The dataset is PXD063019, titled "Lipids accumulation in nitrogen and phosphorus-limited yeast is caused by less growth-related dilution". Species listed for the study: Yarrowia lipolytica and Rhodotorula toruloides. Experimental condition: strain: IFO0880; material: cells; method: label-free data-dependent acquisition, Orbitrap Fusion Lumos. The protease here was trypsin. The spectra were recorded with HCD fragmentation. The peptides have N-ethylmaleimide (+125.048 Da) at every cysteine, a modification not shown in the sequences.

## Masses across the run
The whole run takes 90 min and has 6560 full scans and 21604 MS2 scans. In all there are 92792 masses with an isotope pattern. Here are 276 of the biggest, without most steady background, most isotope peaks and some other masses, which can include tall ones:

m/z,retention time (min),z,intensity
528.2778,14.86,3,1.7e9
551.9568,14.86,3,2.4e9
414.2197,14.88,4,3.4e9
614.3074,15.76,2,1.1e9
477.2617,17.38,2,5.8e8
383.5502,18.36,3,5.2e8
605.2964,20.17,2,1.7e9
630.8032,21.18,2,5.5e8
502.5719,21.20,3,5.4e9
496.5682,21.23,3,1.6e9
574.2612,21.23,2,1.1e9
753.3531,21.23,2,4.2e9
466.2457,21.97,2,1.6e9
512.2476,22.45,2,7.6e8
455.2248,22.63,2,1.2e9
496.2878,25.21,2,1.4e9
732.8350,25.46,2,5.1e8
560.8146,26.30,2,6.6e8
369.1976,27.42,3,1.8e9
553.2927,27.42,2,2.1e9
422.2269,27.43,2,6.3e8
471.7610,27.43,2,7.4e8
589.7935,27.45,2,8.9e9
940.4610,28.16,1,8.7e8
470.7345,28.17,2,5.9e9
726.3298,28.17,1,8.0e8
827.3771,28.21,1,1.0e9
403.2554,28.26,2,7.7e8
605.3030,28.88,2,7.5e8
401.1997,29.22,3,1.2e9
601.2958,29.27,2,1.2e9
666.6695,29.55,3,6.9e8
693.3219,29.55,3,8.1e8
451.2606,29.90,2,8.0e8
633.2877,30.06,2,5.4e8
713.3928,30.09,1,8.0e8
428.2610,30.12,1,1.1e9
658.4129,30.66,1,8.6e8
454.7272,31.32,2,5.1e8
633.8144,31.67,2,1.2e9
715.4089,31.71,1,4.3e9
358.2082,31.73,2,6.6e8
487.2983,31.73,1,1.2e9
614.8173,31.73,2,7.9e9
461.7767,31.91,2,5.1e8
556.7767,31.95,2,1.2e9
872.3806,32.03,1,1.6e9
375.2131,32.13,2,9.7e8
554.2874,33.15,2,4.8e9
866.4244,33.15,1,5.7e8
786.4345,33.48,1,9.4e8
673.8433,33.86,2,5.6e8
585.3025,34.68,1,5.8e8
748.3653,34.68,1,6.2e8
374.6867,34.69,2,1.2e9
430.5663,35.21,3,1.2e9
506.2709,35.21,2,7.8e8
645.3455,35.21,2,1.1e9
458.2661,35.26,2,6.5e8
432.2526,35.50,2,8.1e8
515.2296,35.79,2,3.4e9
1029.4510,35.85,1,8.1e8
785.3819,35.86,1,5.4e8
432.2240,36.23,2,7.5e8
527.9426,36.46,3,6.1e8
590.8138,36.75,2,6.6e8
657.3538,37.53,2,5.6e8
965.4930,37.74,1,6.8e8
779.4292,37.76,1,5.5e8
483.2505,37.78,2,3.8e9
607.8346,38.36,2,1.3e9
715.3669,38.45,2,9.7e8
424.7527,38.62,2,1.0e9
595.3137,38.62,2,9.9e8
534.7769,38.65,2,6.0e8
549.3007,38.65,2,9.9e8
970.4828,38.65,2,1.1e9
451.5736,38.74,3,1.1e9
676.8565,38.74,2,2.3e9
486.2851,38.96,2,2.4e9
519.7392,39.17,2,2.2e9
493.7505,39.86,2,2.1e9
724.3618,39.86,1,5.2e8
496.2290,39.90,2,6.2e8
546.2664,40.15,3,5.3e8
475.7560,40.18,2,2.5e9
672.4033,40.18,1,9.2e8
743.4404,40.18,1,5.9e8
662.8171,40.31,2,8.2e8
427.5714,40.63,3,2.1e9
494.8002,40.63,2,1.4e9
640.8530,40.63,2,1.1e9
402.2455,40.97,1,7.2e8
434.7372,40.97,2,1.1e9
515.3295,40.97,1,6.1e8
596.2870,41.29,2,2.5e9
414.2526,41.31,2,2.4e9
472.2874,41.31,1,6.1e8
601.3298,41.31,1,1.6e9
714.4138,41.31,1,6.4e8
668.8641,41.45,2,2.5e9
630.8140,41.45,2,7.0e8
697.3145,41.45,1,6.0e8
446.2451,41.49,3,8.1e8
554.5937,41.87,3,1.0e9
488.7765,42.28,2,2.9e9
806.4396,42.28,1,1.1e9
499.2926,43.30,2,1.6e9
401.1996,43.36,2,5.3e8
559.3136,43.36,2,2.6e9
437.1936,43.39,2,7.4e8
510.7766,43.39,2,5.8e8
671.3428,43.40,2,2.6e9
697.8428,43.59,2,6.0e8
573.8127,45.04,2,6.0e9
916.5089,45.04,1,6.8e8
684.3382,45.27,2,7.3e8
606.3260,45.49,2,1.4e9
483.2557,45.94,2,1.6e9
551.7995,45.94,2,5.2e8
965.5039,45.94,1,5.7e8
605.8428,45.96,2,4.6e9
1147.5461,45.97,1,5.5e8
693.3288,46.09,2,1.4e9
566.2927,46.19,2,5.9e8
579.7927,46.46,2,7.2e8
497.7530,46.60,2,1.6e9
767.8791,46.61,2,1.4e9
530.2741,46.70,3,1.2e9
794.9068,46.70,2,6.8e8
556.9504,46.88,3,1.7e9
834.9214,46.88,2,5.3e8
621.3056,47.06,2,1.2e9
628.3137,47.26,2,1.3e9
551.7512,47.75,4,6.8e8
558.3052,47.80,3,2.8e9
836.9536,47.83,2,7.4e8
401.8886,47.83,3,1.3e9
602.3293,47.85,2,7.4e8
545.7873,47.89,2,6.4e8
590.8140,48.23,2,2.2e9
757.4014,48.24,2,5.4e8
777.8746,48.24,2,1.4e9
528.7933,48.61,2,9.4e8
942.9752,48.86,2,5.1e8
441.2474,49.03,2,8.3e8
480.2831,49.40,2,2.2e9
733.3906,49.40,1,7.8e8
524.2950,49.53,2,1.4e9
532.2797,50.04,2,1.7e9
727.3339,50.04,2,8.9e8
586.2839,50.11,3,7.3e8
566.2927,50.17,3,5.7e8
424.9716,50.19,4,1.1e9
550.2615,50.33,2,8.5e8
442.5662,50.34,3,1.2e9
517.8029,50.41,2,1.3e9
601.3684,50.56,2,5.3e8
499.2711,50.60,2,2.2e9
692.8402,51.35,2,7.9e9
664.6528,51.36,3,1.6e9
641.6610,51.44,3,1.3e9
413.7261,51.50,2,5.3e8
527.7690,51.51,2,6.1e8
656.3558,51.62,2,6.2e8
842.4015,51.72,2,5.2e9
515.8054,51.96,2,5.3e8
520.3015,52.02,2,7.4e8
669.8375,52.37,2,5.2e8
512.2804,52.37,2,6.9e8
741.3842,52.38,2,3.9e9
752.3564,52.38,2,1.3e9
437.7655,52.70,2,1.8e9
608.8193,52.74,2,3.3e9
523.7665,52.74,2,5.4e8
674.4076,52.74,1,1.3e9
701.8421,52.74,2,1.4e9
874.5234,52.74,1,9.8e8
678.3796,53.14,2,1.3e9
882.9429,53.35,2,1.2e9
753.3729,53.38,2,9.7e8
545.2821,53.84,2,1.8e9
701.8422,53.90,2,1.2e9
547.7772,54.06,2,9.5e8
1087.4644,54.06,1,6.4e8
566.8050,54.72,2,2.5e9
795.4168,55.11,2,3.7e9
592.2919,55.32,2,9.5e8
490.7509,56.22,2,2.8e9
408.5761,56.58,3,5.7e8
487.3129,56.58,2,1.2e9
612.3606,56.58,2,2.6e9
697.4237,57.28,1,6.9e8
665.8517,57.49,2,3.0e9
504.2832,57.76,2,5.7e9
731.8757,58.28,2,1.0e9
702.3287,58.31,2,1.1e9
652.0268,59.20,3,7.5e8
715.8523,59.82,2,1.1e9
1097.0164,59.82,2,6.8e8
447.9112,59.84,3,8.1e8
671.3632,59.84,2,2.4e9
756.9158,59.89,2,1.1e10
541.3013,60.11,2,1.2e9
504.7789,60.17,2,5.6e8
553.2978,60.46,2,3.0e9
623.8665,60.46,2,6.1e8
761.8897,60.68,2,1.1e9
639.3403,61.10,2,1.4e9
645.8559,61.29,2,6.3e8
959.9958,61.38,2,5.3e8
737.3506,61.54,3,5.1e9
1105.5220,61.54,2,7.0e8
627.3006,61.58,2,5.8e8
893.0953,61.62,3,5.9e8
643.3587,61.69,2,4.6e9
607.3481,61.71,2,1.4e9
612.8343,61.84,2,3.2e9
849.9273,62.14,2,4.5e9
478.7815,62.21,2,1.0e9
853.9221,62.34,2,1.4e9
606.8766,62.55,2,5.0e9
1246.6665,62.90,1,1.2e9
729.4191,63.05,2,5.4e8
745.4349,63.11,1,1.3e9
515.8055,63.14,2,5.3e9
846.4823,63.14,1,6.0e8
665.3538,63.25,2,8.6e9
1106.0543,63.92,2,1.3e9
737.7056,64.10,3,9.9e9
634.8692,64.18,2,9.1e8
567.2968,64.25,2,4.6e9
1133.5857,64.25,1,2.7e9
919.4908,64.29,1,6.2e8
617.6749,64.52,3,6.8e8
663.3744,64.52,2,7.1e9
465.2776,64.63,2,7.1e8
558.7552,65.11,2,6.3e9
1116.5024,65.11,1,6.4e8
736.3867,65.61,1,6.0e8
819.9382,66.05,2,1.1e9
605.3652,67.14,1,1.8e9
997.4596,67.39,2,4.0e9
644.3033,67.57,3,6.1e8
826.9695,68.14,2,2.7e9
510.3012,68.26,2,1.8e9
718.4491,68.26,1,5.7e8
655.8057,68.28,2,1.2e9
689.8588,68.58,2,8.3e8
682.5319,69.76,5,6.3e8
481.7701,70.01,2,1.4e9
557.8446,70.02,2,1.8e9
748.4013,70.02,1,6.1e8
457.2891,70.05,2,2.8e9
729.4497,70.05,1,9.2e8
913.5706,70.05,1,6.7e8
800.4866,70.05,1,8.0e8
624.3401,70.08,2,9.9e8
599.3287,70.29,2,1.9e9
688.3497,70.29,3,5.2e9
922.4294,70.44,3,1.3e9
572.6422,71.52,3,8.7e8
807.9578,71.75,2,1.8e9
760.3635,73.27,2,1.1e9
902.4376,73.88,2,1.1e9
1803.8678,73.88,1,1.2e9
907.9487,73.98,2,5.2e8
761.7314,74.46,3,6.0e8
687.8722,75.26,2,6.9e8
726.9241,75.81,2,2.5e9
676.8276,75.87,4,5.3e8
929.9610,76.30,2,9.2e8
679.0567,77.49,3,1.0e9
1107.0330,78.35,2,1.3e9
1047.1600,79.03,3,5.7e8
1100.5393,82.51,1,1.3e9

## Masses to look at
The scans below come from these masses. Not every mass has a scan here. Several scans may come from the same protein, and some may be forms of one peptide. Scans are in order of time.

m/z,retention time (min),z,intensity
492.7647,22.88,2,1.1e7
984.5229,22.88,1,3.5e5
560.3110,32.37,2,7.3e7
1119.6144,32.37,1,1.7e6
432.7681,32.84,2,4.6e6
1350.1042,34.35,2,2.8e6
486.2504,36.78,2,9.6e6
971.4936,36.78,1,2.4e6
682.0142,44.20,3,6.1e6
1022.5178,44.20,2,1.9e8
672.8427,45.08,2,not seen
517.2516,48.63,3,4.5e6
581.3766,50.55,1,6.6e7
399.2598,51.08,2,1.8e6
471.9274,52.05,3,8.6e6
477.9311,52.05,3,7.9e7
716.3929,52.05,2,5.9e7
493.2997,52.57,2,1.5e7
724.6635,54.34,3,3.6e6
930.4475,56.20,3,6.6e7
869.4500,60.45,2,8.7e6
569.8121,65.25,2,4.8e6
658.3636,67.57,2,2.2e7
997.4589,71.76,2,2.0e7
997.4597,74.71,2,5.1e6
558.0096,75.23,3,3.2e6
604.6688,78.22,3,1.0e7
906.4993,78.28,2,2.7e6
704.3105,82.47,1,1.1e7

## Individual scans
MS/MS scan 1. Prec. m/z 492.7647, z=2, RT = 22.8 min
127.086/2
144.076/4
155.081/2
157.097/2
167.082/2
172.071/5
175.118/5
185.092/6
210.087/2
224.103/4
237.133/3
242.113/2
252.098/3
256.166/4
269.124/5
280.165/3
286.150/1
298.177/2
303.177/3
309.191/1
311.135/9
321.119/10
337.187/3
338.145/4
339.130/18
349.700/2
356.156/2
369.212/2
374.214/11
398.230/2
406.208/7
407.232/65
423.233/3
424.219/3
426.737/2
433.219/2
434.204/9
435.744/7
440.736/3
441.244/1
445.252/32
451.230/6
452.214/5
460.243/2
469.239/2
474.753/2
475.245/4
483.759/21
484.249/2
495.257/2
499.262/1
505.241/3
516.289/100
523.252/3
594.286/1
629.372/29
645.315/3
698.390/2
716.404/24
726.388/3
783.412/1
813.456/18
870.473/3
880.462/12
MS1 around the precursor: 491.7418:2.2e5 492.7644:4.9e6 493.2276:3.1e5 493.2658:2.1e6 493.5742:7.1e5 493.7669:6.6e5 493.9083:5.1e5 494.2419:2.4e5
Peptide: NGPSIAAAQR
Conf.: almost certain
Next best: none found
From: Uncharacterized protein (FGENESH: predicted gene_9.468, A0A0K3CQ01)
Identified fragments: 127.086 int. GP-CO, 144.076 a2+, 155.081 int. GP, 157.097 int. PS-CO, 167.082 int. PS-H2O, 172.071 b2+, 175.118 y1+, 185.092 int. PS, 224.103 int. GPS-H2O, 242.113 int. GPS, 252.098 b3-NH3+, 256.166 int. IAA, 269.124 b3+, 280.165 int. PSI-H2O, 286.150 y2-NH3+, 298.177 int. PSI, 303.177 y2+, 338.145 b4-H2O+, 339.130 b4-NH3+, 349.700 y7-H2O++, 356.156 b4+, 369.212 int. PSIA, 374.214 y3+, 398.230 y8-H2O++, 407.232 y8++, 426.737 y9-H2O++, 435.744 y9++, 441.244 a5+, 445.252 y4+, 451.230 b5-H2O+, 452.214 b5-NH3+, 469.239 b5+, 483.759 prec-H2O++, 484.249 prec-NH3++, 499.262 y5-NH3+, 516.289 y5+, 523.252 b6-NH3+, 594.286 b7-NH3+, 629.372 y6+, 698.390 y7-H2O+, 716.404 y7+, 813.456 y8+, 870.473 y9+

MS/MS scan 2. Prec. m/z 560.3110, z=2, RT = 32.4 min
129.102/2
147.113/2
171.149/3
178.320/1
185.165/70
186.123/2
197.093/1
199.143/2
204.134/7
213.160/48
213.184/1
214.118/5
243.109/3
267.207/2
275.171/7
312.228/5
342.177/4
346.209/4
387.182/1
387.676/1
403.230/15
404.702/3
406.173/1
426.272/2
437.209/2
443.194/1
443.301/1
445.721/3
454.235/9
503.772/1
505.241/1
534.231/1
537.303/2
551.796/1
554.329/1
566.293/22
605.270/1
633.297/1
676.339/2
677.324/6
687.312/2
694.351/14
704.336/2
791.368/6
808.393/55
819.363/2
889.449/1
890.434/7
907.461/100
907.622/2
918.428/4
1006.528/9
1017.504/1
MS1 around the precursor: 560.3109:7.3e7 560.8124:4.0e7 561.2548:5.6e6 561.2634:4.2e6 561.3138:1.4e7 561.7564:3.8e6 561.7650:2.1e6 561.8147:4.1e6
Peptide: LVVNQYGAAGK
Conf.: almost certain
Next best: none found
From: DNA repair protein RAD14 (Rt10032_c07g3259, A0A511KFV5)
Identified fragments: 129.102 y1-H2O+, 147.113 y1+, 171.149 int. VV-CO, 185.165 a2+, 186.123 y2-H2O+, 199.143 int. VV, 204.134 y2+, 213.160 b2+, 214.118 int. VN, 243.109 int. NQ, 275.171 y3+, 312.228 b3+, 342.177 int. VNQ, 346.209 y4+, 403.230 y5+, 404.702 y8++, 406.173 int. NQY, 426.272 b4+, 445.721 y9-NH3++, 454.235 y9++, 503.772 y10++, 505.241 int. VNQY, 537.303 b5-NH3+, 551.796 prec-NH3++, 554.329 b5+, 566.293 y6+, 677.324 y7-NH3+, 694.351 y7+, 791.368 y8-NH3+, 808.393 y8+, 890.434 y9-NH3+, 907.461 y9+, 1006.528 y10+

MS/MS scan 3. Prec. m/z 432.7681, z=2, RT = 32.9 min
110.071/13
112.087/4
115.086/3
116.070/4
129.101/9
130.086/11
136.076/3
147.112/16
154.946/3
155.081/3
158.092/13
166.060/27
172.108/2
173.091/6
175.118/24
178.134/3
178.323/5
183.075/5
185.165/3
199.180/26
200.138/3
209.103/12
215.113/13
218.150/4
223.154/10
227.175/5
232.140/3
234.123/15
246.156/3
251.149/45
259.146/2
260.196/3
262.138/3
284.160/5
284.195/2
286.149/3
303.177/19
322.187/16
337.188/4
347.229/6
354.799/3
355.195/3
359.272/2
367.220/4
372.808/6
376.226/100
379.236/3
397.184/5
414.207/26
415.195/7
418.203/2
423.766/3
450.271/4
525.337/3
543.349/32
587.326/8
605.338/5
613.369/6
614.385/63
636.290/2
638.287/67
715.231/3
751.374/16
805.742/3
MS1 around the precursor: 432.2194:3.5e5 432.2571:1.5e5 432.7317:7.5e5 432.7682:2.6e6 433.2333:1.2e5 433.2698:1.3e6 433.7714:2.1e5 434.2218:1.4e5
Peptide: IHAPVSIK
Conf.: almost certain
Next best: none found
From: LYR motif-containing protein Cup1-like N-terminal domain-containing protein (AAT19DRAFT_14053, A0A2T0AAK0)
Identified fragments: 110.071 immonium H, 129.101 y1-H2O+, 130.086 y1-NH3+, 147.112 y1+, 209.103 int. HA, 223.154 a2+, 251.149 b2+, 260.196 y2+, 284.160 int. PVS, 303.177 b6++, 322.187 b3+, 347.229 y3+, 355.195 int. APVS, 367.220 y7-H2O++, 376.226 y7++, 423.766 prec-H2O++, 525.337 y5-H2O+, 543.349 y5+, 587.326 b6-H2O+, 605.338 b6+, 614.385 y6+

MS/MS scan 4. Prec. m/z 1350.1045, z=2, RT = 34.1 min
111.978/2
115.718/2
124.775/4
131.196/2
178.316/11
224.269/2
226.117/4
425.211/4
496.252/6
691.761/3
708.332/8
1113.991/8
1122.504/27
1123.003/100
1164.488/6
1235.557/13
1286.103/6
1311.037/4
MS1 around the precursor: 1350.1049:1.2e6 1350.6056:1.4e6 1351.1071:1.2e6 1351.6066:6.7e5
Peptide: [+42.0106]-STPQPPTQSGQQQQGGGGGGNPDASYR
Conf.: about even
Next best: none found
From: TFIID and SAGA subunit (AAT19DRAFT_13475, A0A2T0AEN7), if the peptide is right
Identified fragments: 425.211 y3+, 496.252 y4+, 708.332 y6+, 1113.991 y23-NH3++, 1122.504 y23++, 1164.488 y13+

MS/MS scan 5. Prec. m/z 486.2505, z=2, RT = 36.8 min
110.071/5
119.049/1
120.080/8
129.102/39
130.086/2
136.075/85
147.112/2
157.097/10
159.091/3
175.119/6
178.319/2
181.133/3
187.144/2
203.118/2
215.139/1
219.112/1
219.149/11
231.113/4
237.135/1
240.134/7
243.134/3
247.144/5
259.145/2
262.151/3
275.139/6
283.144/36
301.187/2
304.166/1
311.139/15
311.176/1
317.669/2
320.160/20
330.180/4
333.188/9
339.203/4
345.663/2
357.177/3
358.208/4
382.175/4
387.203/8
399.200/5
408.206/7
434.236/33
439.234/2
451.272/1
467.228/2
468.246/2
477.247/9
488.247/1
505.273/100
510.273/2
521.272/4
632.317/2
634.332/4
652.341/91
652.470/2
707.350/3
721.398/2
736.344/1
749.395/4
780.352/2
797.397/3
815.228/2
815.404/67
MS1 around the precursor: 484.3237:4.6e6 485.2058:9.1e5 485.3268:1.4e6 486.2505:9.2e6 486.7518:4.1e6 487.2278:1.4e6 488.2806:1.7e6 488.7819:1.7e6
Peptide: GVYFATASR
Conf.: almost certain
Next best: none found
From: TFIID and SAGA subunit (AAT19DRAFT_13475, A0A2T0AEN7)
Identified fragments: 120.080 immonium F, 129.102 a2+, 136.075 immonium Y, 157.097 b2+, 175.119 y1+, 219.112 int. FA, 262.151 y2+, 283.144 int. YF-CO, 311.139 int. YF, 317.669 y6-H2O++, 320.160 b3+, 333.188 y3+, 382.175 int. YFA, 399.200 y7-H2O++, 408.206 y7++, 434.236 y4+, 439.234 a4+, 467.228 b4+, 477.247 prec-H2O++, 488.247 y5-NH3+, 505.273 y5+, 634.332 y6-H2O+, 652.341 y6+, 815.404 y7+

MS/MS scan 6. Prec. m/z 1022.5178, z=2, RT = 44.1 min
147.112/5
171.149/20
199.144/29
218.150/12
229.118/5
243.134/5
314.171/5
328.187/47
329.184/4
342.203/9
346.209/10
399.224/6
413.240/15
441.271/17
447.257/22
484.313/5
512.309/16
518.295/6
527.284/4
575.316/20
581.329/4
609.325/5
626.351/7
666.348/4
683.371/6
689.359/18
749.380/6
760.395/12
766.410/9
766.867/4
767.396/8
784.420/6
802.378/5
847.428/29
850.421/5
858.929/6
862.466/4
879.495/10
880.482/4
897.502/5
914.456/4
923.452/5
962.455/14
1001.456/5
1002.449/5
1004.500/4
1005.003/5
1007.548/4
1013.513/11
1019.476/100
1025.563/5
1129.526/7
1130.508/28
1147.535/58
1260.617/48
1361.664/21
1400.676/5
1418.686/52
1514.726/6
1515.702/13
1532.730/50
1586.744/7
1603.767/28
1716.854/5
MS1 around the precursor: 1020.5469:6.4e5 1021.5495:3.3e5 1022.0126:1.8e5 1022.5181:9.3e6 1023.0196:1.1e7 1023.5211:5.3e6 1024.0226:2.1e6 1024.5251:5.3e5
Peptide: VVELANGTLQGDSANGATQAK
Conf.: almost certain
Next best: none found
From: Cystathionine beta-lyase (FGENESH: predicted gene_1.343, A0A0K3C736)
Identified fragments: 147.112 y1+, 171.149 a2+, 199.144 b2+, 218.150 y2+, 229.118 int. VE, 243.134 int. EL, 314.171 int. ELA, 328.187 b3+, 329.184 y3-NH3+, 342.203 int. VEL, 346.209 y3+, 413.240 int. VELA, 441.271 b4+, 447.257 y4+, 484.313 a5+, 512.309 b5+, 518.295 y5+, 575.316 y6+, 609.325 b6-NH3+, 626.351 b6+, 666.348 b7-NH3+, 683.371 b7+, 689.359 y7+, 760.395 y8+, 766.410 b8-H2O+, 766.867 y16++, 767.396 b8-NH3+, 784.420 b8+, 847.428 y9+, 850.421 y18-NH3++, 858.929 y18++, 879.495 b9-H2O+, 880.482 b9-NH3+, 897.502 b9+, 923.452 y19++, 962.455 y10+, 1001.456 y11-H2O+, 1002.449 y11-NH3+, 1007.548 b10-H2O+, 1013.513 prec-H2O++, 1019.476 y11+, 1025.563 b10+, 1129.526 y12-H2O+, 1130.508 y12-NH3+, 1147.535 y12+, 1260.617 y13+, 1361.664 y14+, 1400.676 y15-H2O+, 1418.686 y15+, 1514.726 y16-H2O+, 1515.702 y16-NH3+, 1532.730 y16+, 1586.744 y17-NH3+, 1603.767 y17+, 1716.854 y18+

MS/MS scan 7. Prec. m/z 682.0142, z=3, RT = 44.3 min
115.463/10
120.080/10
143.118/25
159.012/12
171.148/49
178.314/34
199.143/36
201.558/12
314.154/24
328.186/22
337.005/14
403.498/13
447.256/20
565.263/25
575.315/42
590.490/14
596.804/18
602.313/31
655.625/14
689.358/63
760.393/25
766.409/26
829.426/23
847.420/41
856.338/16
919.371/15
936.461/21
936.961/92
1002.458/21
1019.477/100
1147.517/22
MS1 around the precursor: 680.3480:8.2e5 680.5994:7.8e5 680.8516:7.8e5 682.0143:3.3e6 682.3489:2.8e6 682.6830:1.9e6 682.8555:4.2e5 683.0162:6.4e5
The same neutral mass as scan 6, at another charge and at about the same time. The peaks in common include scan 6's b2+, b3+, y4+, y6+, y7+, y8+, y9+ and y11+.
Peptide: VVELANGTLQGDSANGATQAK
Conf.: highly likely
Next best: none found
From: Cystathionine beta-lyase (FGENESH: predicted gene_1.343, A0A0K3C736)
Identified fragments: 171.148 a2+, 199.143 b2+, 328.186 b3+, 447.256 y4+, 565.263 y12-H2O++, 575.315 y6+, 689.358 y7+, 760.393 y8+, 766.409 b8-H2O+, 847.420 y9+, 1019.477 y11+

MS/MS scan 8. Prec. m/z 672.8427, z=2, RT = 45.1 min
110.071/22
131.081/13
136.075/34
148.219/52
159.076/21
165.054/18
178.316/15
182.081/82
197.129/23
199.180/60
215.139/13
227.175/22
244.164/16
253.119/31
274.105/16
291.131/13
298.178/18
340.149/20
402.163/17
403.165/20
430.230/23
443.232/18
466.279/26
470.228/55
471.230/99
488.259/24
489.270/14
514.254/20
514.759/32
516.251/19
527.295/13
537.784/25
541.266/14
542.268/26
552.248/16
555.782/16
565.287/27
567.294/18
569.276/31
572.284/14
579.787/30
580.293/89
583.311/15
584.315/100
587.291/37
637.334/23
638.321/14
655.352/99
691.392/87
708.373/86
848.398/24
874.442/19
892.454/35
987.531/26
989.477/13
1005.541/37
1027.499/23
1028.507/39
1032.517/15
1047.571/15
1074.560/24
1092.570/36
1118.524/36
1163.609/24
Peptide: LIESHQPSISAY
Conf.: almost certain
Next best: none found
From: Uncharacterized protein (AAT19DRAFT_8469, A0A2T0AHA1)
Identified fragments: 110.071 immonium H, 136.075 immonium Y, 182.081 y1+, 199.180 a2+, 227.175 b2+, 253.119 y2+, 298.178 int. PSI, 340.149 y3+, 537.784 b10-H2O++, 708.373 b6+, 874.442 b8-H2O+, 892.454 b8+, 987.531 b9-H2O+, 989.477 y9+, 1005.541 b9+, 1074.560 b10-H2O+, 1092.570 b10+, 1118.524 y10+, 1163.609 b11+

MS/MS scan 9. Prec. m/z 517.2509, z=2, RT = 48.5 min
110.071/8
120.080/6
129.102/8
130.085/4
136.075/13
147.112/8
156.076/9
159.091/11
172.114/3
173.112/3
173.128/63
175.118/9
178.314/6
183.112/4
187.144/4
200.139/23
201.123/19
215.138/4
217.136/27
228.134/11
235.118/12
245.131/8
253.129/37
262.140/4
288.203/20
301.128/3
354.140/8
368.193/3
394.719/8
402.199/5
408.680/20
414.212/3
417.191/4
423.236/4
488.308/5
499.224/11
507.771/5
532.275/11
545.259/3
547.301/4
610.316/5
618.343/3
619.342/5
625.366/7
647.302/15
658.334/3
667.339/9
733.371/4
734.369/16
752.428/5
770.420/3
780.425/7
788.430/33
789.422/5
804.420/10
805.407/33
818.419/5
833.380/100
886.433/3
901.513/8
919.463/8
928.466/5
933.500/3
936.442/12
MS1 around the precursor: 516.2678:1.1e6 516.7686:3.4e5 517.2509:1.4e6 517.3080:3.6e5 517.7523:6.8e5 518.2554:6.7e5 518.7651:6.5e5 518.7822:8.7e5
Peptide: TVWDEDLR
Conf.: more likely than not
Next best: none found
From: SET domain-containing protein (FGENESH: predicted gene_7.108, A0A0K3CGZ3), if the peptide is right
Identified fragments: 159.091 immonium W, 173.128 a2+, 175.118 y1+, 183.112 b2-H2O+, 201.123 b2+, 288.203 y2+, 408.680 y6-NH3++, 417.191 y6++, 532.275 y4+, 647.302 y5+, 833.380 y6+

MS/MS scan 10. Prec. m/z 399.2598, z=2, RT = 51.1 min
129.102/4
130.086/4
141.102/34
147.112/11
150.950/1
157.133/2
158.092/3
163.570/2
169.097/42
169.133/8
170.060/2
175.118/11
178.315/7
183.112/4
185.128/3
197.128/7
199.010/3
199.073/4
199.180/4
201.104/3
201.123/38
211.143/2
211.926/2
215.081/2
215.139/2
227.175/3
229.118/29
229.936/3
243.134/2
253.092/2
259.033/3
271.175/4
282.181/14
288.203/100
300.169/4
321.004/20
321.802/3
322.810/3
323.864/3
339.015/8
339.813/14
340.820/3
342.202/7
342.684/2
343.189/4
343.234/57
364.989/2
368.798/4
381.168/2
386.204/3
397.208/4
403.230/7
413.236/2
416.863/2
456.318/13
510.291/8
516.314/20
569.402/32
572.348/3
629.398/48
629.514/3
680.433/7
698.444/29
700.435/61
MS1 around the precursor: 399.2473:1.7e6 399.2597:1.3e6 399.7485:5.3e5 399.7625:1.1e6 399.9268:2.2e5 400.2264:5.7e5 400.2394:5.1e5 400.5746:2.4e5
Peptide: VEILPVK
Conf.: highly likely
Next best: none found
From: Autophagy-related protein 2 (FGENESH: predicted gene_4.80, A0A0K3CC23)
Identified fragments: 129.102 y1-H2O+, 130.086 y1-NH3+, 147.112 y1+, 201.123 a2+, 229.118 b2+, 342.202 b3+, 343.234 y3+, 456.318 y4+, 569.402 y5+, 680.433 y6-H2O+, 698.444 y6+

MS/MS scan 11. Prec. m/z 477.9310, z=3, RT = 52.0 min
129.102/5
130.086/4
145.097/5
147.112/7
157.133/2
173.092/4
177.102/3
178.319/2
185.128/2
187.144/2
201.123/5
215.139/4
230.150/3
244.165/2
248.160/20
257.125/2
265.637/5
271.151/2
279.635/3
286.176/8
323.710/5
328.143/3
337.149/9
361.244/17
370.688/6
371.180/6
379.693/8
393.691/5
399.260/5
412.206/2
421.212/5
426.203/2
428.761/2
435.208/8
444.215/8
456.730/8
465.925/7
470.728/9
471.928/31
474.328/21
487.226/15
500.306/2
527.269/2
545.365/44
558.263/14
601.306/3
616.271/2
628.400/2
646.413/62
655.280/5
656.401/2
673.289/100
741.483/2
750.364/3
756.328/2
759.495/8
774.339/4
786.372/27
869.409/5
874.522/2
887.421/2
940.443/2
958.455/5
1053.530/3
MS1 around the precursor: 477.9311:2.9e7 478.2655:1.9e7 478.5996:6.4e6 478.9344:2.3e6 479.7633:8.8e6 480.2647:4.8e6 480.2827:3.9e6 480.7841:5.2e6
Peptide: GGRTDADLTAIITK
Conf.: almost certain
Next best: none found
From: S-adenosylmethionine synthase (AAT19DRAFT_13771, A0A2T0A9U3)
Identified fragments: 129.102 y1-H2O+, 130.086 y1-NH3+, 145.097 int. TA-CO, 147.112 y1+, 157.133 int. AI-CO, 173.092 int. TA, 185.128 int. AI, 187.144 int. LT-CO, 215.139 int. LT, 230.150 y2-H2O+, 248.160 y2+, 271.151 b3+, 279.635 b6++, 286.176 int. LTA, 323.710 y6++, 328.143 b7-H2O++, 337.149 b7++, 361.244 y3+, 393.691 b8++, 399.260 int. LTAI, 428.761 y8-H2O++, 435.208 b9-H2O++, 444.215 b9++, 470.728 b10-H2O++, 471.928 prec-H2O+++, 474.328 y4+, 487.226 b5+, 527.269 b11-H2O++, 545.365 y5+, 558.263 b6+, 628.400 y6-H2O+, 646.413 y6+, 655.280 b7-H2O+, 673.289 b7+, 741.483 y7-H2O+, 759.495 y7+, 786.372 b8+, 869.409 b9-H2O+, 874.522 y8+, 887.421 b9+, 940.443 b10-H2O+, 958.455 b10+, 1053.530 b11-H2O+

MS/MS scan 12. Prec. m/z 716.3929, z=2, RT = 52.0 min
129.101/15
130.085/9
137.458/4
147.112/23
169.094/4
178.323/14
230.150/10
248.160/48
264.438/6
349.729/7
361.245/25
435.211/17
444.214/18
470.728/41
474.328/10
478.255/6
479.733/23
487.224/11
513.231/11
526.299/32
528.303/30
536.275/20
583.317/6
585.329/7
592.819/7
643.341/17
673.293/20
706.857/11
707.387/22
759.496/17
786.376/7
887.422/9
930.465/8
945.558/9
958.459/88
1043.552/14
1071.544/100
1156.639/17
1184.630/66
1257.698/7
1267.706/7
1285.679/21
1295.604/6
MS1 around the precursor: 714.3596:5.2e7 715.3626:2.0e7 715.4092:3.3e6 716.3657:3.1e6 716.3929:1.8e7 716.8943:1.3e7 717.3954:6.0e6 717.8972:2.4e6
Same neutral mass as scan 11, at another charge and at about the same time. Recurring here: scan 11's b9+, b9++, b10+, y1+, y2+, y3+, y4+ and y7+.
Peptide: GGRTDADLTAIITK
Conf.: almost certain
Next best: none found
From: S-adenosylmethionine synthase (AAT19DRAFT_13771, A0A2T0A9U3)
Identified fragments: 129.101 y1-H2O+, 130.085 y1-NH3+, 147.112 y1+, 230.150 y2-H2O+, 248.160 y2+, 361.245 y3+, 435.211 b9-H2O++, 444.214 b9++, 470.728 b10-H2O++, 474.328 y4+, 479.733 b10++, 487.224 b5+, 536.275 b11++, 592.819 b12++, 643.341 b13++, 673.293 b7+, 707.387 prec-H2O++, 759.496 y7+, 786.376 b8+, 887.422 b9+, 930.465 a10+, 945.558 y9+, 958.459 b10+, 1043.552 y10-NH3+, 1071.544 b11+, 1156.639 a12+, 1184.630 b12+, 1285.679 b13+

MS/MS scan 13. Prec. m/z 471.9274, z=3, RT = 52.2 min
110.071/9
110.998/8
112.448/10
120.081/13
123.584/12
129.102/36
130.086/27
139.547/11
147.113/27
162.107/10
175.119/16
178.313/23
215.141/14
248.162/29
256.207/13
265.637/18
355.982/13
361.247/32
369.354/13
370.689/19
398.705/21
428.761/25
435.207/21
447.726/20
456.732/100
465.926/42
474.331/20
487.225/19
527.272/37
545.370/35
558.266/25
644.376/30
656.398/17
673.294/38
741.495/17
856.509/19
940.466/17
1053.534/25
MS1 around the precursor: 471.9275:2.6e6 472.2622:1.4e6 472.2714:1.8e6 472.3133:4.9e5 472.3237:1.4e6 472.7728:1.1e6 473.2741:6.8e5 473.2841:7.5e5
Compared with scan 11, this peptide measures about 18.01 Da lighter. The peaks in common include scan 11's b5+, b6+, b7+, y1+, y2+, y3+, y4+ and y5+. Moved by the same mass, divided by the ion's charge: scan 11's b9++ to 435.207, b10+ to 940.466, y7+ to 741.495, y8+ to 856.509.
Peptide: GGRTDADLT[-18.0106]AIITK
Conf.: highly likely
Next best: none found
From: S-adenosylmethionine synthase (AAT19DRAFT_13771, A0A2T0A9U3)
Identified fragments: 129.102 y1-H2O+, 130.086 y1-NH3+, 147.113 y1+, 215.141 int. IT, 248.162 y2+, 361.247 y3+, 428.761 y8++, 435.207 b9++, 465.926 prec-H2O+++, 474.331 y4+, 487.225 b5+, 527.272 b11++, 545.370 y5+, 558.266 b6+, 673.294 b7+, 741.495 y7+, 856.509 y8+, 940.466 b10+, 1053.534 b11+

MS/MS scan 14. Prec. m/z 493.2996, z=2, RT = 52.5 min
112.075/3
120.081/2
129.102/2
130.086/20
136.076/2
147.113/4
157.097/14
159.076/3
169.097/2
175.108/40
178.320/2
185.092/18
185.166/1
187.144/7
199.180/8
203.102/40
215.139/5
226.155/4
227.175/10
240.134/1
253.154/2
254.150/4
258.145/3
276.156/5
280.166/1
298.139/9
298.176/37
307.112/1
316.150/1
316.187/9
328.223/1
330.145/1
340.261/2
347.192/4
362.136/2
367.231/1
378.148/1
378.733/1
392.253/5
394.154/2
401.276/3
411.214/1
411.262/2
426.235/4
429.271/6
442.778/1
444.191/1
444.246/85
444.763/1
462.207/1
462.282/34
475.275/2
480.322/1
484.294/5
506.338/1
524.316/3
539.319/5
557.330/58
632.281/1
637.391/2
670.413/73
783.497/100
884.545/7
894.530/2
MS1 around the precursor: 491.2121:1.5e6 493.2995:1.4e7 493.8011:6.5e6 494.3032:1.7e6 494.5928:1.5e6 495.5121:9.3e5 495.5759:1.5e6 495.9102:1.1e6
Peptide: TTLLLPAEK
Conf.: almost certain
Next best: none found
From: Cystathionine beta-lyase (FGENESH: predicted gene_1.343, A0A0K3C736)
Identified fragments: 129.102 y1-H2O+, 130.086 y1-NH3+, 147.113 y1+, 169.097 int. PA, 175.108 a2+, 185.092 b2-H2O+, 187.144 int. TL-CO, 199.180 int. LL-CO, 203.102 b2+, 215.139 int. TL, 227.175 int. LL, 258.145 y2-H2O+, 276.156 y2+, 298.139 int. PAE, 298.176 b3-H2O+, 316.187 b3+, 328.223 int. TLL, 340.261 int. LLL, 347.192 y3+, 392.253 y7++, 401.276 a4+, 411.262 b4-H2O+, 426.235 y4-H2O+, 429.271 b4+, 442.778 y8++, 444.246 y4+, 484.294 prec-H2O++, 539.319 y5-H2O+, 557.330 y5+, 670.413 y6+, 783.497 y7+, 884.545 y8+

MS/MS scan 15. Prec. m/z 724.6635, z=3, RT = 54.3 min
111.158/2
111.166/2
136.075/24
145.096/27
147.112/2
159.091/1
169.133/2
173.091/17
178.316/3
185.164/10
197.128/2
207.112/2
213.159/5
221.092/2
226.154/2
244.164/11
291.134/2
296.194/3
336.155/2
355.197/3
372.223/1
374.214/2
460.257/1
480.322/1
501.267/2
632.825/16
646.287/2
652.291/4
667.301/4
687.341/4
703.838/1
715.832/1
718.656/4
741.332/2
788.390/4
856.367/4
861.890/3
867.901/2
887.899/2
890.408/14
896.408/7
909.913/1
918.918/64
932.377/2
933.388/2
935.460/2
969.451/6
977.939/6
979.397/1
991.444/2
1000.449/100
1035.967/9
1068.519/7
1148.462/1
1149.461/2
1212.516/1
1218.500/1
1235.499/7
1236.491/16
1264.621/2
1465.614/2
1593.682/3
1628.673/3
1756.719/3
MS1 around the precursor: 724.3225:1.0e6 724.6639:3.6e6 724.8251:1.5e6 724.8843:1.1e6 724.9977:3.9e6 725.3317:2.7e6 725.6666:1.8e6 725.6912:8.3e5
Peptide: no peptide assigned

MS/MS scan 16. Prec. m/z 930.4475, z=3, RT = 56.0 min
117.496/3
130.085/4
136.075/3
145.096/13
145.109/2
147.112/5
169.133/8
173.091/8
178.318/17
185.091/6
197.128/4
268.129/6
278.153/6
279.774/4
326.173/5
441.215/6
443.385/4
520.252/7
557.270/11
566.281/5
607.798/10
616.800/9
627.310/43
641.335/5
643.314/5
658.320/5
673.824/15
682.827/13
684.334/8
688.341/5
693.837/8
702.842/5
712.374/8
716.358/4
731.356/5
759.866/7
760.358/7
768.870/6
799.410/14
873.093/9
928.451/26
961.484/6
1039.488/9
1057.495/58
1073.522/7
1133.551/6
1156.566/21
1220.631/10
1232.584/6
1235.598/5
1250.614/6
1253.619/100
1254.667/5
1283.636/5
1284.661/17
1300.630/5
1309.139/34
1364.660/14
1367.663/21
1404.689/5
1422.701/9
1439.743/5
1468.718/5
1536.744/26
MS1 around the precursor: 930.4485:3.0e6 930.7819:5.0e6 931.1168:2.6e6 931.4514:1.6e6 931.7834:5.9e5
Peptide: TAPSTPHPATATSTTNPVEESASLYMK
Conf.: almost certain
Next best: none found
From: PH domain-containing protein (AAT19DRAFT_10204, A0A2T0A013)
Identified fragments: 130.085 y1-NH3+, 136.075 immonium Y, 145.096 a2+, 147.112 y1+, 173.091 b2+, 278.153 y2+, 326.173 int. PVE, 441.215 y3+, 520.252 y9-H2O++, 627.310 y11++, 641.335 y5+, 684.334 y12++, 702.842 b15-H2O++, 712.374 y6+, 759.866 b16-H2O++, 760.358 b16-NH3++, 768.870 b16++, 799.410 y7+, 873.093 y25+++, 928.451 y8+, 961.484 b10+, 1039.488 b21++, 1057.495 y9+, 1133.551 b12+, 1156.566 y10+, 1235.598 y11-H2O+, 1253.619 y11+, 1300.630 y25-NH3++, 1309.139 y25++, 1367.663 y12+, 1404.689 b15-H2O+, 1422.701 b15+, 1468.718 y13+, 1536.744 b16+

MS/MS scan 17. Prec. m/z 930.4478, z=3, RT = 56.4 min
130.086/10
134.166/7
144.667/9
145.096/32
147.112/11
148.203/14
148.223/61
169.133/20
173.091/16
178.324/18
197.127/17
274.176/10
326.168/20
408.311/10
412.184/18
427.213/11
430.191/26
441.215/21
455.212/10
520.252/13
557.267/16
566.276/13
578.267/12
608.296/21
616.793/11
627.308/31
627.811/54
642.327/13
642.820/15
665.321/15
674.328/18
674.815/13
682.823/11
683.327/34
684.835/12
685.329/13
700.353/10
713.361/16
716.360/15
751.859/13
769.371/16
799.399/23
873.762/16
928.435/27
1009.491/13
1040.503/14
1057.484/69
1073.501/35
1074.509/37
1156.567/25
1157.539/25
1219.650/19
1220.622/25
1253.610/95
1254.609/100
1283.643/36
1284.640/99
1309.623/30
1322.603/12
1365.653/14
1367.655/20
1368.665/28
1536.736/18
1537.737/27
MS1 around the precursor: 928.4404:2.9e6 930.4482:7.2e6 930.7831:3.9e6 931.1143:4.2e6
Same precursor as scan 16 and at about the same time. Recurring here: scan 16's y3+, y7+, y8+, y9+, y10+, y11+, y11++ and y12+.
Peptide: TAPSTPHPATATSTTNPVEESASLYMK
Conf.: highly likely
Next best: none found
From: PH domain-containing protein (AAT19DRAFT_10204, A0A2T0A013)
Identified fragments: 130.086 y1-NH3+, 145.096 a2+, 147.112 y1+, 173.091 b2+, 326.168 int. PVE, 441.215 y3+, 455.212 int. PVEE, 520.252 y9-H2O++, 627.308 y11++, 674.328 b7-H2O+, 799.399 y7+, 928.435 y8+, 1040.503 y20-H2O++, 1057.484 y9+, 1156.567 y10+, 1157.539 y22-H2O++, 1253.610 y11+, 1254.609 y11+ isotope, 1367.655 y12+, 1368.665 y12+ isotope, 1536.736 b16+, 1537.737 b16+ isotope

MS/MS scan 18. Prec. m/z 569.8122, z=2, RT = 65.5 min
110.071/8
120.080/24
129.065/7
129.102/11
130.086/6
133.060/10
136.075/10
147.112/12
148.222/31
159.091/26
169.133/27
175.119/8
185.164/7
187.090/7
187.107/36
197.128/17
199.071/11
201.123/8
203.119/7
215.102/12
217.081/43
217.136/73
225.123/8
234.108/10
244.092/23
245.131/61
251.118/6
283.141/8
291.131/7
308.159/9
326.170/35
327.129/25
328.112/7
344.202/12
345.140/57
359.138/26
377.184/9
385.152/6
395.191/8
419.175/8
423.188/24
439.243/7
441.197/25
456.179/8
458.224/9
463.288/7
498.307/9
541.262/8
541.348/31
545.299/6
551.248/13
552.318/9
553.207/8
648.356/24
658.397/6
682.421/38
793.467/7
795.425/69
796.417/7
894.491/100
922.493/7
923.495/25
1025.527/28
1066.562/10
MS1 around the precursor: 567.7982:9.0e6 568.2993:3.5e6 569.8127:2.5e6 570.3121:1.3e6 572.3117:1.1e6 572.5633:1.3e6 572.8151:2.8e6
Peptide: IMVFGEITTK
Conf.: almost certain
Next best: none found
From: S-adenosylmethionine synthase (AAT19DRAFT_13771, A0A2T0A9U3)
Identified fragments: 120.080 immonium F, 129.102 y1-H2O+, 130.086 y1-NH3+, 147.112 y1+, 217.136 a2+, 245.131 b2+, 344.202 b3+, 439.243 y8-NH3++, 648.356 y6+, 795.425 y7+, 894.491 y8+, 1025.527 y9+

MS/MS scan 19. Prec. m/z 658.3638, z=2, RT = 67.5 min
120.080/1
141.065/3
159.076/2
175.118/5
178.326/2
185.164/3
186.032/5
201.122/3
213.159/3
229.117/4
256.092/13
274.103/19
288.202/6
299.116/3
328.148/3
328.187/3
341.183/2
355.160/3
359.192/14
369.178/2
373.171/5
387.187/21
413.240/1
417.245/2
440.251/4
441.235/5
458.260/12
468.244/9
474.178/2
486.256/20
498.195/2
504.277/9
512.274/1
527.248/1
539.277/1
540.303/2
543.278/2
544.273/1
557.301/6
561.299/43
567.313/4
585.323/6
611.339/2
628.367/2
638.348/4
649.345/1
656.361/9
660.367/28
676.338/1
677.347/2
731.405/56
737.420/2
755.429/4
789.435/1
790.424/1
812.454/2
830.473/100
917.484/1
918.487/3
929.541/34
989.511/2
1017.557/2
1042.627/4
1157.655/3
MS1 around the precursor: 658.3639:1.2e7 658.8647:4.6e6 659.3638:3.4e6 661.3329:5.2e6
Peptide: GTDLVVAVGSELR
Conf.: almost certain
Next best: none found
From: Uncharacterized protein (AAT19DRAFT_8469, A0A2T0AHA1)
Identified fragments: 141.065 b2-H2O+, 159.076 b2+, 175.118 y1+, 185.164 int. LV-CO, 201.122 int. DL-CO, 213.159 int. LV, 229.117 int. DL, 256.092 b3-H2O+, 274.103 b3+, 288.202 y2+, 328.187 int. DLV, 359.192 a4+, 369.178 b4-H2O+, 373.171 int. VGSE, 387.187 b4+, 417.245 y3+, 458.260 a5+, 468.244 b5-H2O+, 486.256 b5+, 504.277 y4+, 544.273 y5-NH3+, 561.299 y5+, 567.313 b6-H2O+, 585.323 b6+, 628.367 a7+, 638.348 b7-H2O+, 656.361 b7+, 660.367 y6+, 731.405 y7+, 737.420 b8-H2O+, 755.429 b8+, 812.454 b9+, 830.473 y8+, 929.541 y9+, 1042.627 y10+, 1157.655 y11+

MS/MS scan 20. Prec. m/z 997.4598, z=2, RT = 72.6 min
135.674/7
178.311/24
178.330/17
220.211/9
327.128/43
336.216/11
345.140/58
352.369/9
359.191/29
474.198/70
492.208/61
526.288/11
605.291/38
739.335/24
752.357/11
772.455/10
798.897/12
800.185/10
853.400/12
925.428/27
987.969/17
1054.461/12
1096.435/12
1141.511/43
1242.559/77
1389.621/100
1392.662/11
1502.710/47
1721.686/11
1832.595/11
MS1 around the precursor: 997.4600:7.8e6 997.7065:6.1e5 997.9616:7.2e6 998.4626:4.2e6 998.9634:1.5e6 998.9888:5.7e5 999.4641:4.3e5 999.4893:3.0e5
Peptide: [+42.0106]-SNTFLFTSESVGEGHPDK
Conf.: almost certain
Next best: none found
From: a variant or close relative of S-adenosylmethionine synthase (AAT19DRAFT_13771, A0A2T0A9U3)
Identified fragments: 327.128 b3-H2O+, 345.140 b3+, 359.191 y3+, 474.198 b4-H2O+, 492.208 b4+, 605.291 b5+, 739.335 y7+, 752.357 b6+, 853.400 b7+, 925.428 y9+, 1141.511 y11+, 1242.559 y12+, 1389.621 y13+, 1502.710 y14+

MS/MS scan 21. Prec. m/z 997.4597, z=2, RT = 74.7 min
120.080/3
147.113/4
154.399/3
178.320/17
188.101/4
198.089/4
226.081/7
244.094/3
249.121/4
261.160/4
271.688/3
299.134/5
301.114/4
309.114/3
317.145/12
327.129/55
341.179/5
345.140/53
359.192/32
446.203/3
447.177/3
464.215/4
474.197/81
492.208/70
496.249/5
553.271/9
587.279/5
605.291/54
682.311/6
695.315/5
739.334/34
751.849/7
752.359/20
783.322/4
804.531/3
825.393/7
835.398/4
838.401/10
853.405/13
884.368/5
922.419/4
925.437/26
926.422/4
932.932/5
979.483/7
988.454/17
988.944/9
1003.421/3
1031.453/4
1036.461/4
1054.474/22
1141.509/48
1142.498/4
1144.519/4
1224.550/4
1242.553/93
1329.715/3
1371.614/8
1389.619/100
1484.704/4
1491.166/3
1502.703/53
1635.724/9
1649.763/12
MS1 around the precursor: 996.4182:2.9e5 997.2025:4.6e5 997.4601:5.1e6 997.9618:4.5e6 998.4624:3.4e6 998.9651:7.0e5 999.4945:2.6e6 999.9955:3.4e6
Same precursor as scan 20, but 2 min later. Recurring here: that scan's b7+, y3+, y7+, y9+, y11+, y12+, y13+ and y14+.
Peptide: [+42.0106]-SNTFLFTSESVGEGHPDK
Conf.: almost certain
Next best: none found
From: a variant or close relative of S-adenosylmethionine synthase (AAT19DRAFT_13771, A0A2T0A9U3)
Identified fragments: 120.080 immonium F, 147.113 y1+, 226.081 b2-H2O+, 244.094 b2+, 249.121 int. TF, 261.160 int. FL, 317.145 a3+, 327.129 b3-H2O+, 341.179 y3-H2O+, 345.140 b3+, 359.192 y3+, 464.215 a4+, 474.197 b4-H2O+, 492.208 b4+, 496.249 y4+, 553.271 y5+, 587.279 b5-H2O+, 605.291 b5+, 682.311 y6+, 695.315 y13++, 739.334 y7+, 751.849 y14++, 752.359 b6+, 825.393 y15++, 835.398 b7-H2O+, 838.401 y8+, 853.405 b7+, 922.419 b8-H2O+, 925.437 y9+, 932.932 y17++, 988.454 prec-H2O++, 988.944 prec-NH3++, 1036.461 y10-H2O+, 1054.474 y10+, 1141.509 y11+, 1224.550 y12-H2O+, 1242.553 y12+, 1371.614 y13-H2O+, 1389.619 y13+, 1484.704 y14-H2O+, 1502.703 y14+, 1635.724 b15+, 1649.763 y15+

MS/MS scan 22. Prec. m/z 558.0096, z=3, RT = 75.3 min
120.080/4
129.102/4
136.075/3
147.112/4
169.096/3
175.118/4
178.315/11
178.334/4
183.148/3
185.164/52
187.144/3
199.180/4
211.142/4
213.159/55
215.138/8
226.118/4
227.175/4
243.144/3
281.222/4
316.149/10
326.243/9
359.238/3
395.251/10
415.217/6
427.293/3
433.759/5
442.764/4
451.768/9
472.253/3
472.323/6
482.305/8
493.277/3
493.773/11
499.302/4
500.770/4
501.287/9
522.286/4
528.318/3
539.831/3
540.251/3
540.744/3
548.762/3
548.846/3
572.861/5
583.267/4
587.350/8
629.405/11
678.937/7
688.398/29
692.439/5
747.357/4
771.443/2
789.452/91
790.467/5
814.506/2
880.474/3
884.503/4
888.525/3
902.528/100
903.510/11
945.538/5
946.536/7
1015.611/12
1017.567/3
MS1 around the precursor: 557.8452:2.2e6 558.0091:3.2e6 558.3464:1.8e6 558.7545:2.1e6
Peptide: SDIVILNKPPLPLPR
Conf.: more likely than not
Next best: none found
From: Proteophosphoglycan ppg4 (FGENESH: predicted gene_15.29, A0A0K3CQC2), if the peptide is right
Identified fragments: 175.118 y1+, 316.149 b3+, 395.251 y7++, 415.217 b4+, 482.305 y4+, 572.861 y10++, 587.350 b11-NH3++, 629.405 y11++, 678.937 y12++, 692.439 y6+
Probable second peptide in the scan: VLITTDLLAR [z=2] - 213.159 b2+, 326.243 b3+, 359.238 y3+, 472.323 y4+, 688.398 y6+, 902.528 y8+, 1015.611 y9+

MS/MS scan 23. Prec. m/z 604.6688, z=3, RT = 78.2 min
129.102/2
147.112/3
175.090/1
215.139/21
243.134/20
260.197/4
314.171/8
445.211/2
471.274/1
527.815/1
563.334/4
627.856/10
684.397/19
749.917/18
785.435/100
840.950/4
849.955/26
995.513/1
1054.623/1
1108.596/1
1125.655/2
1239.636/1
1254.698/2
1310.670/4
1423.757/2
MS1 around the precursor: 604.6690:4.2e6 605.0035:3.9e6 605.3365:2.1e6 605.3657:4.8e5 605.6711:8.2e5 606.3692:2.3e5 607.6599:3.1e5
Peptide: LEAMLEALRPGLEELK
Conf.: almost certain
Next best: none found
From: Uncharacterized protein (AAT19DRAFT_8469, A0A2T0AHA1)
Identified fragments: 129.102 y1-H2O+, 147.112 y1+, 215.139 a2+, 243.134 b2+, 260.197 y2+, 314.171 b3+, 445.211 b4+, 471.274 y8++, 527.815 y9++, 563.334 y10++, 627.856 y11++, 684.397 y12++, 749.917 y13++, 785.435 y7+, 840.950 y15-H2O++, 849.955 y15++, 1054.623 y9+, 1125.655 y10+, 1254.698 y11+, 1423.757 b13+

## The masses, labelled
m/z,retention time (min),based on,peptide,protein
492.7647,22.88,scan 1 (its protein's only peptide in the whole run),NGPSIAAAQR,Uncharacterized protein (A0A0K3CQ01) (rests on one peptide)
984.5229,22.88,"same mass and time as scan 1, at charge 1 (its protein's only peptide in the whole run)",NGPSIAAAQR,Uncharacterized protein (A0A0K3CQ01) (rests on one peptide)
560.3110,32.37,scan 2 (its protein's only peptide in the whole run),LVVNQYGAAGK,DNA repair protein RAD14 (A0A511KFV5) (rests on one peptide)
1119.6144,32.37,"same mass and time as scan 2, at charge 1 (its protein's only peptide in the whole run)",LVVNQYGAAGK,DNA repair protein RAD14 (A0A511KFV5) (rests on one peptide)
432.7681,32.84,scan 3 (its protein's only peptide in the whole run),IHAPVSIK,LYR motif-containing protein Cup1-like N-terminal domain-containing protein (A0A2T0AAK0) (rests on one peptide)
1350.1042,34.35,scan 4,[+42.0106]-STPQPPTQSGQQQQGGGGGGNPDASYR (uncertain),"TFIID and SAGA subunit (A0A2T0AEN7), if the peptide is right"
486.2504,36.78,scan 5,GVYFATASR,TFIID and SAGA subunit (A0A2T0AEN7)
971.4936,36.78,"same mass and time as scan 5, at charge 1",GVYFATASR,TFIID and SAGA subunit (A0A2T0AEN7)
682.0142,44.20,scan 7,VVELANGTLQGDSANGATQAK,Cystathionine beta-lyase (A0A0K3C736)
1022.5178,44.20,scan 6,VVELANGTLQGDSANGATQAK,Cystathionine beta-lyase (A0A0K3C736)
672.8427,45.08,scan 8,LIESHQPSISAY,Uncharacterized protein (A0A2T0AHA1)
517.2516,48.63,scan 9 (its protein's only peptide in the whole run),TVWDEDLR (uncertain),"SET domain-containing protein (A0A0K3CGZ3), if the peptide is right (rests on one peptide)"
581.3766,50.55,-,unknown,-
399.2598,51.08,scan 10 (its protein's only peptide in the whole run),VEILPVK,Autophagy-related protein 2 (A0A0K3CC23) (rests on one peptide)
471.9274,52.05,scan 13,GGRTDADLT[-18.0106]AIITK,S-adenosylmethionine synthase (A0A2T0A9U3)
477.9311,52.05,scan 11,GGRTDADLTAIITK,S-adenosylmethionine synthase (A0A2T0A9U3)
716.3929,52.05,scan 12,GGRTDADLTAIITK,S-adenosylmethionine synthase (A0A2T0A9U3)
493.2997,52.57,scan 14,TTLLLPAEK,Cystathionine beta-lyase (A0A0K3C736)
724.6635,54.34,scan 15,unknown,-
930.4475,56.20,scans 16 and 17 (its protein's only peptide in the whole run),TAPSTPHPATATSTTNPVEESASLYMK,PH domain-containing protein (A0A2T0A013) (rests on one peptide)
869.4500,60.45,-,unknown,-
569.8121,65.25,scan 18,IMVFGEITTK,S-adenosylmethionine synthase (A0A2T0A9U3)
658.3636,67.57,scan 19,GTDLVVAVGSELR,Uncharacterized protein (A0A2T0AHA1)
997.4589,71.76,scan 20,[+42.0106]-SNTFLFTSESVGEGHPDK,a variant or close relative of S-adenosylmethionine synthase (A0A2T0A9U3)
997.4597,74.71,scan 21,[+42.0106]-SNTFLFTSESVGEGHPDK,a variant or close relative of S-adenosylmethionine synthase (A0A2T0A9U3)
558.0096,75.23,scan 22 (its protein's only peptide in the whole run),SDIVILNKPPLPLPR (uncertain),"Proteophosphoglycan ppg4 (A0A0K3CQC2), if the peptide is right (rests on one peptide)"
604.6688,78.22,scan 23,LEAMLEALRPGLEELK,Uncharacterized protein (A0A2T0AHA1)
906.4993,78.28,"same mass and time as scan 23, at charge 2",LEAMLEALRPGLEELK,Uncharacterized protein (A0A2T0AHA1)
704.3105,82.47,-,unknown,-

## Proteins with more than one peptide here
- Scans 6, 7 and 14: 2 peptides of Cystathionine beta-lyase (FGENESH: predicted gene_1.343, A0A0K3C736). These scans cover residues 439-459 and 1135-1143 of its 2165 residues.
- Scans 8, 19 and 23: 3 peptides of Uncharacterized protein (AAT19DRAFT_8469, A0A2T0AHA1). These scans cover residues 107-119, 832-843 and 873-888 of its 946 residues.
- Scans 11, 12, 13, 18, 20 and 21: 3 peptides of S-adenosylmethionine synthase (AAT19DRAFT_13771, A0A2T0A9U3) or of its close relatives.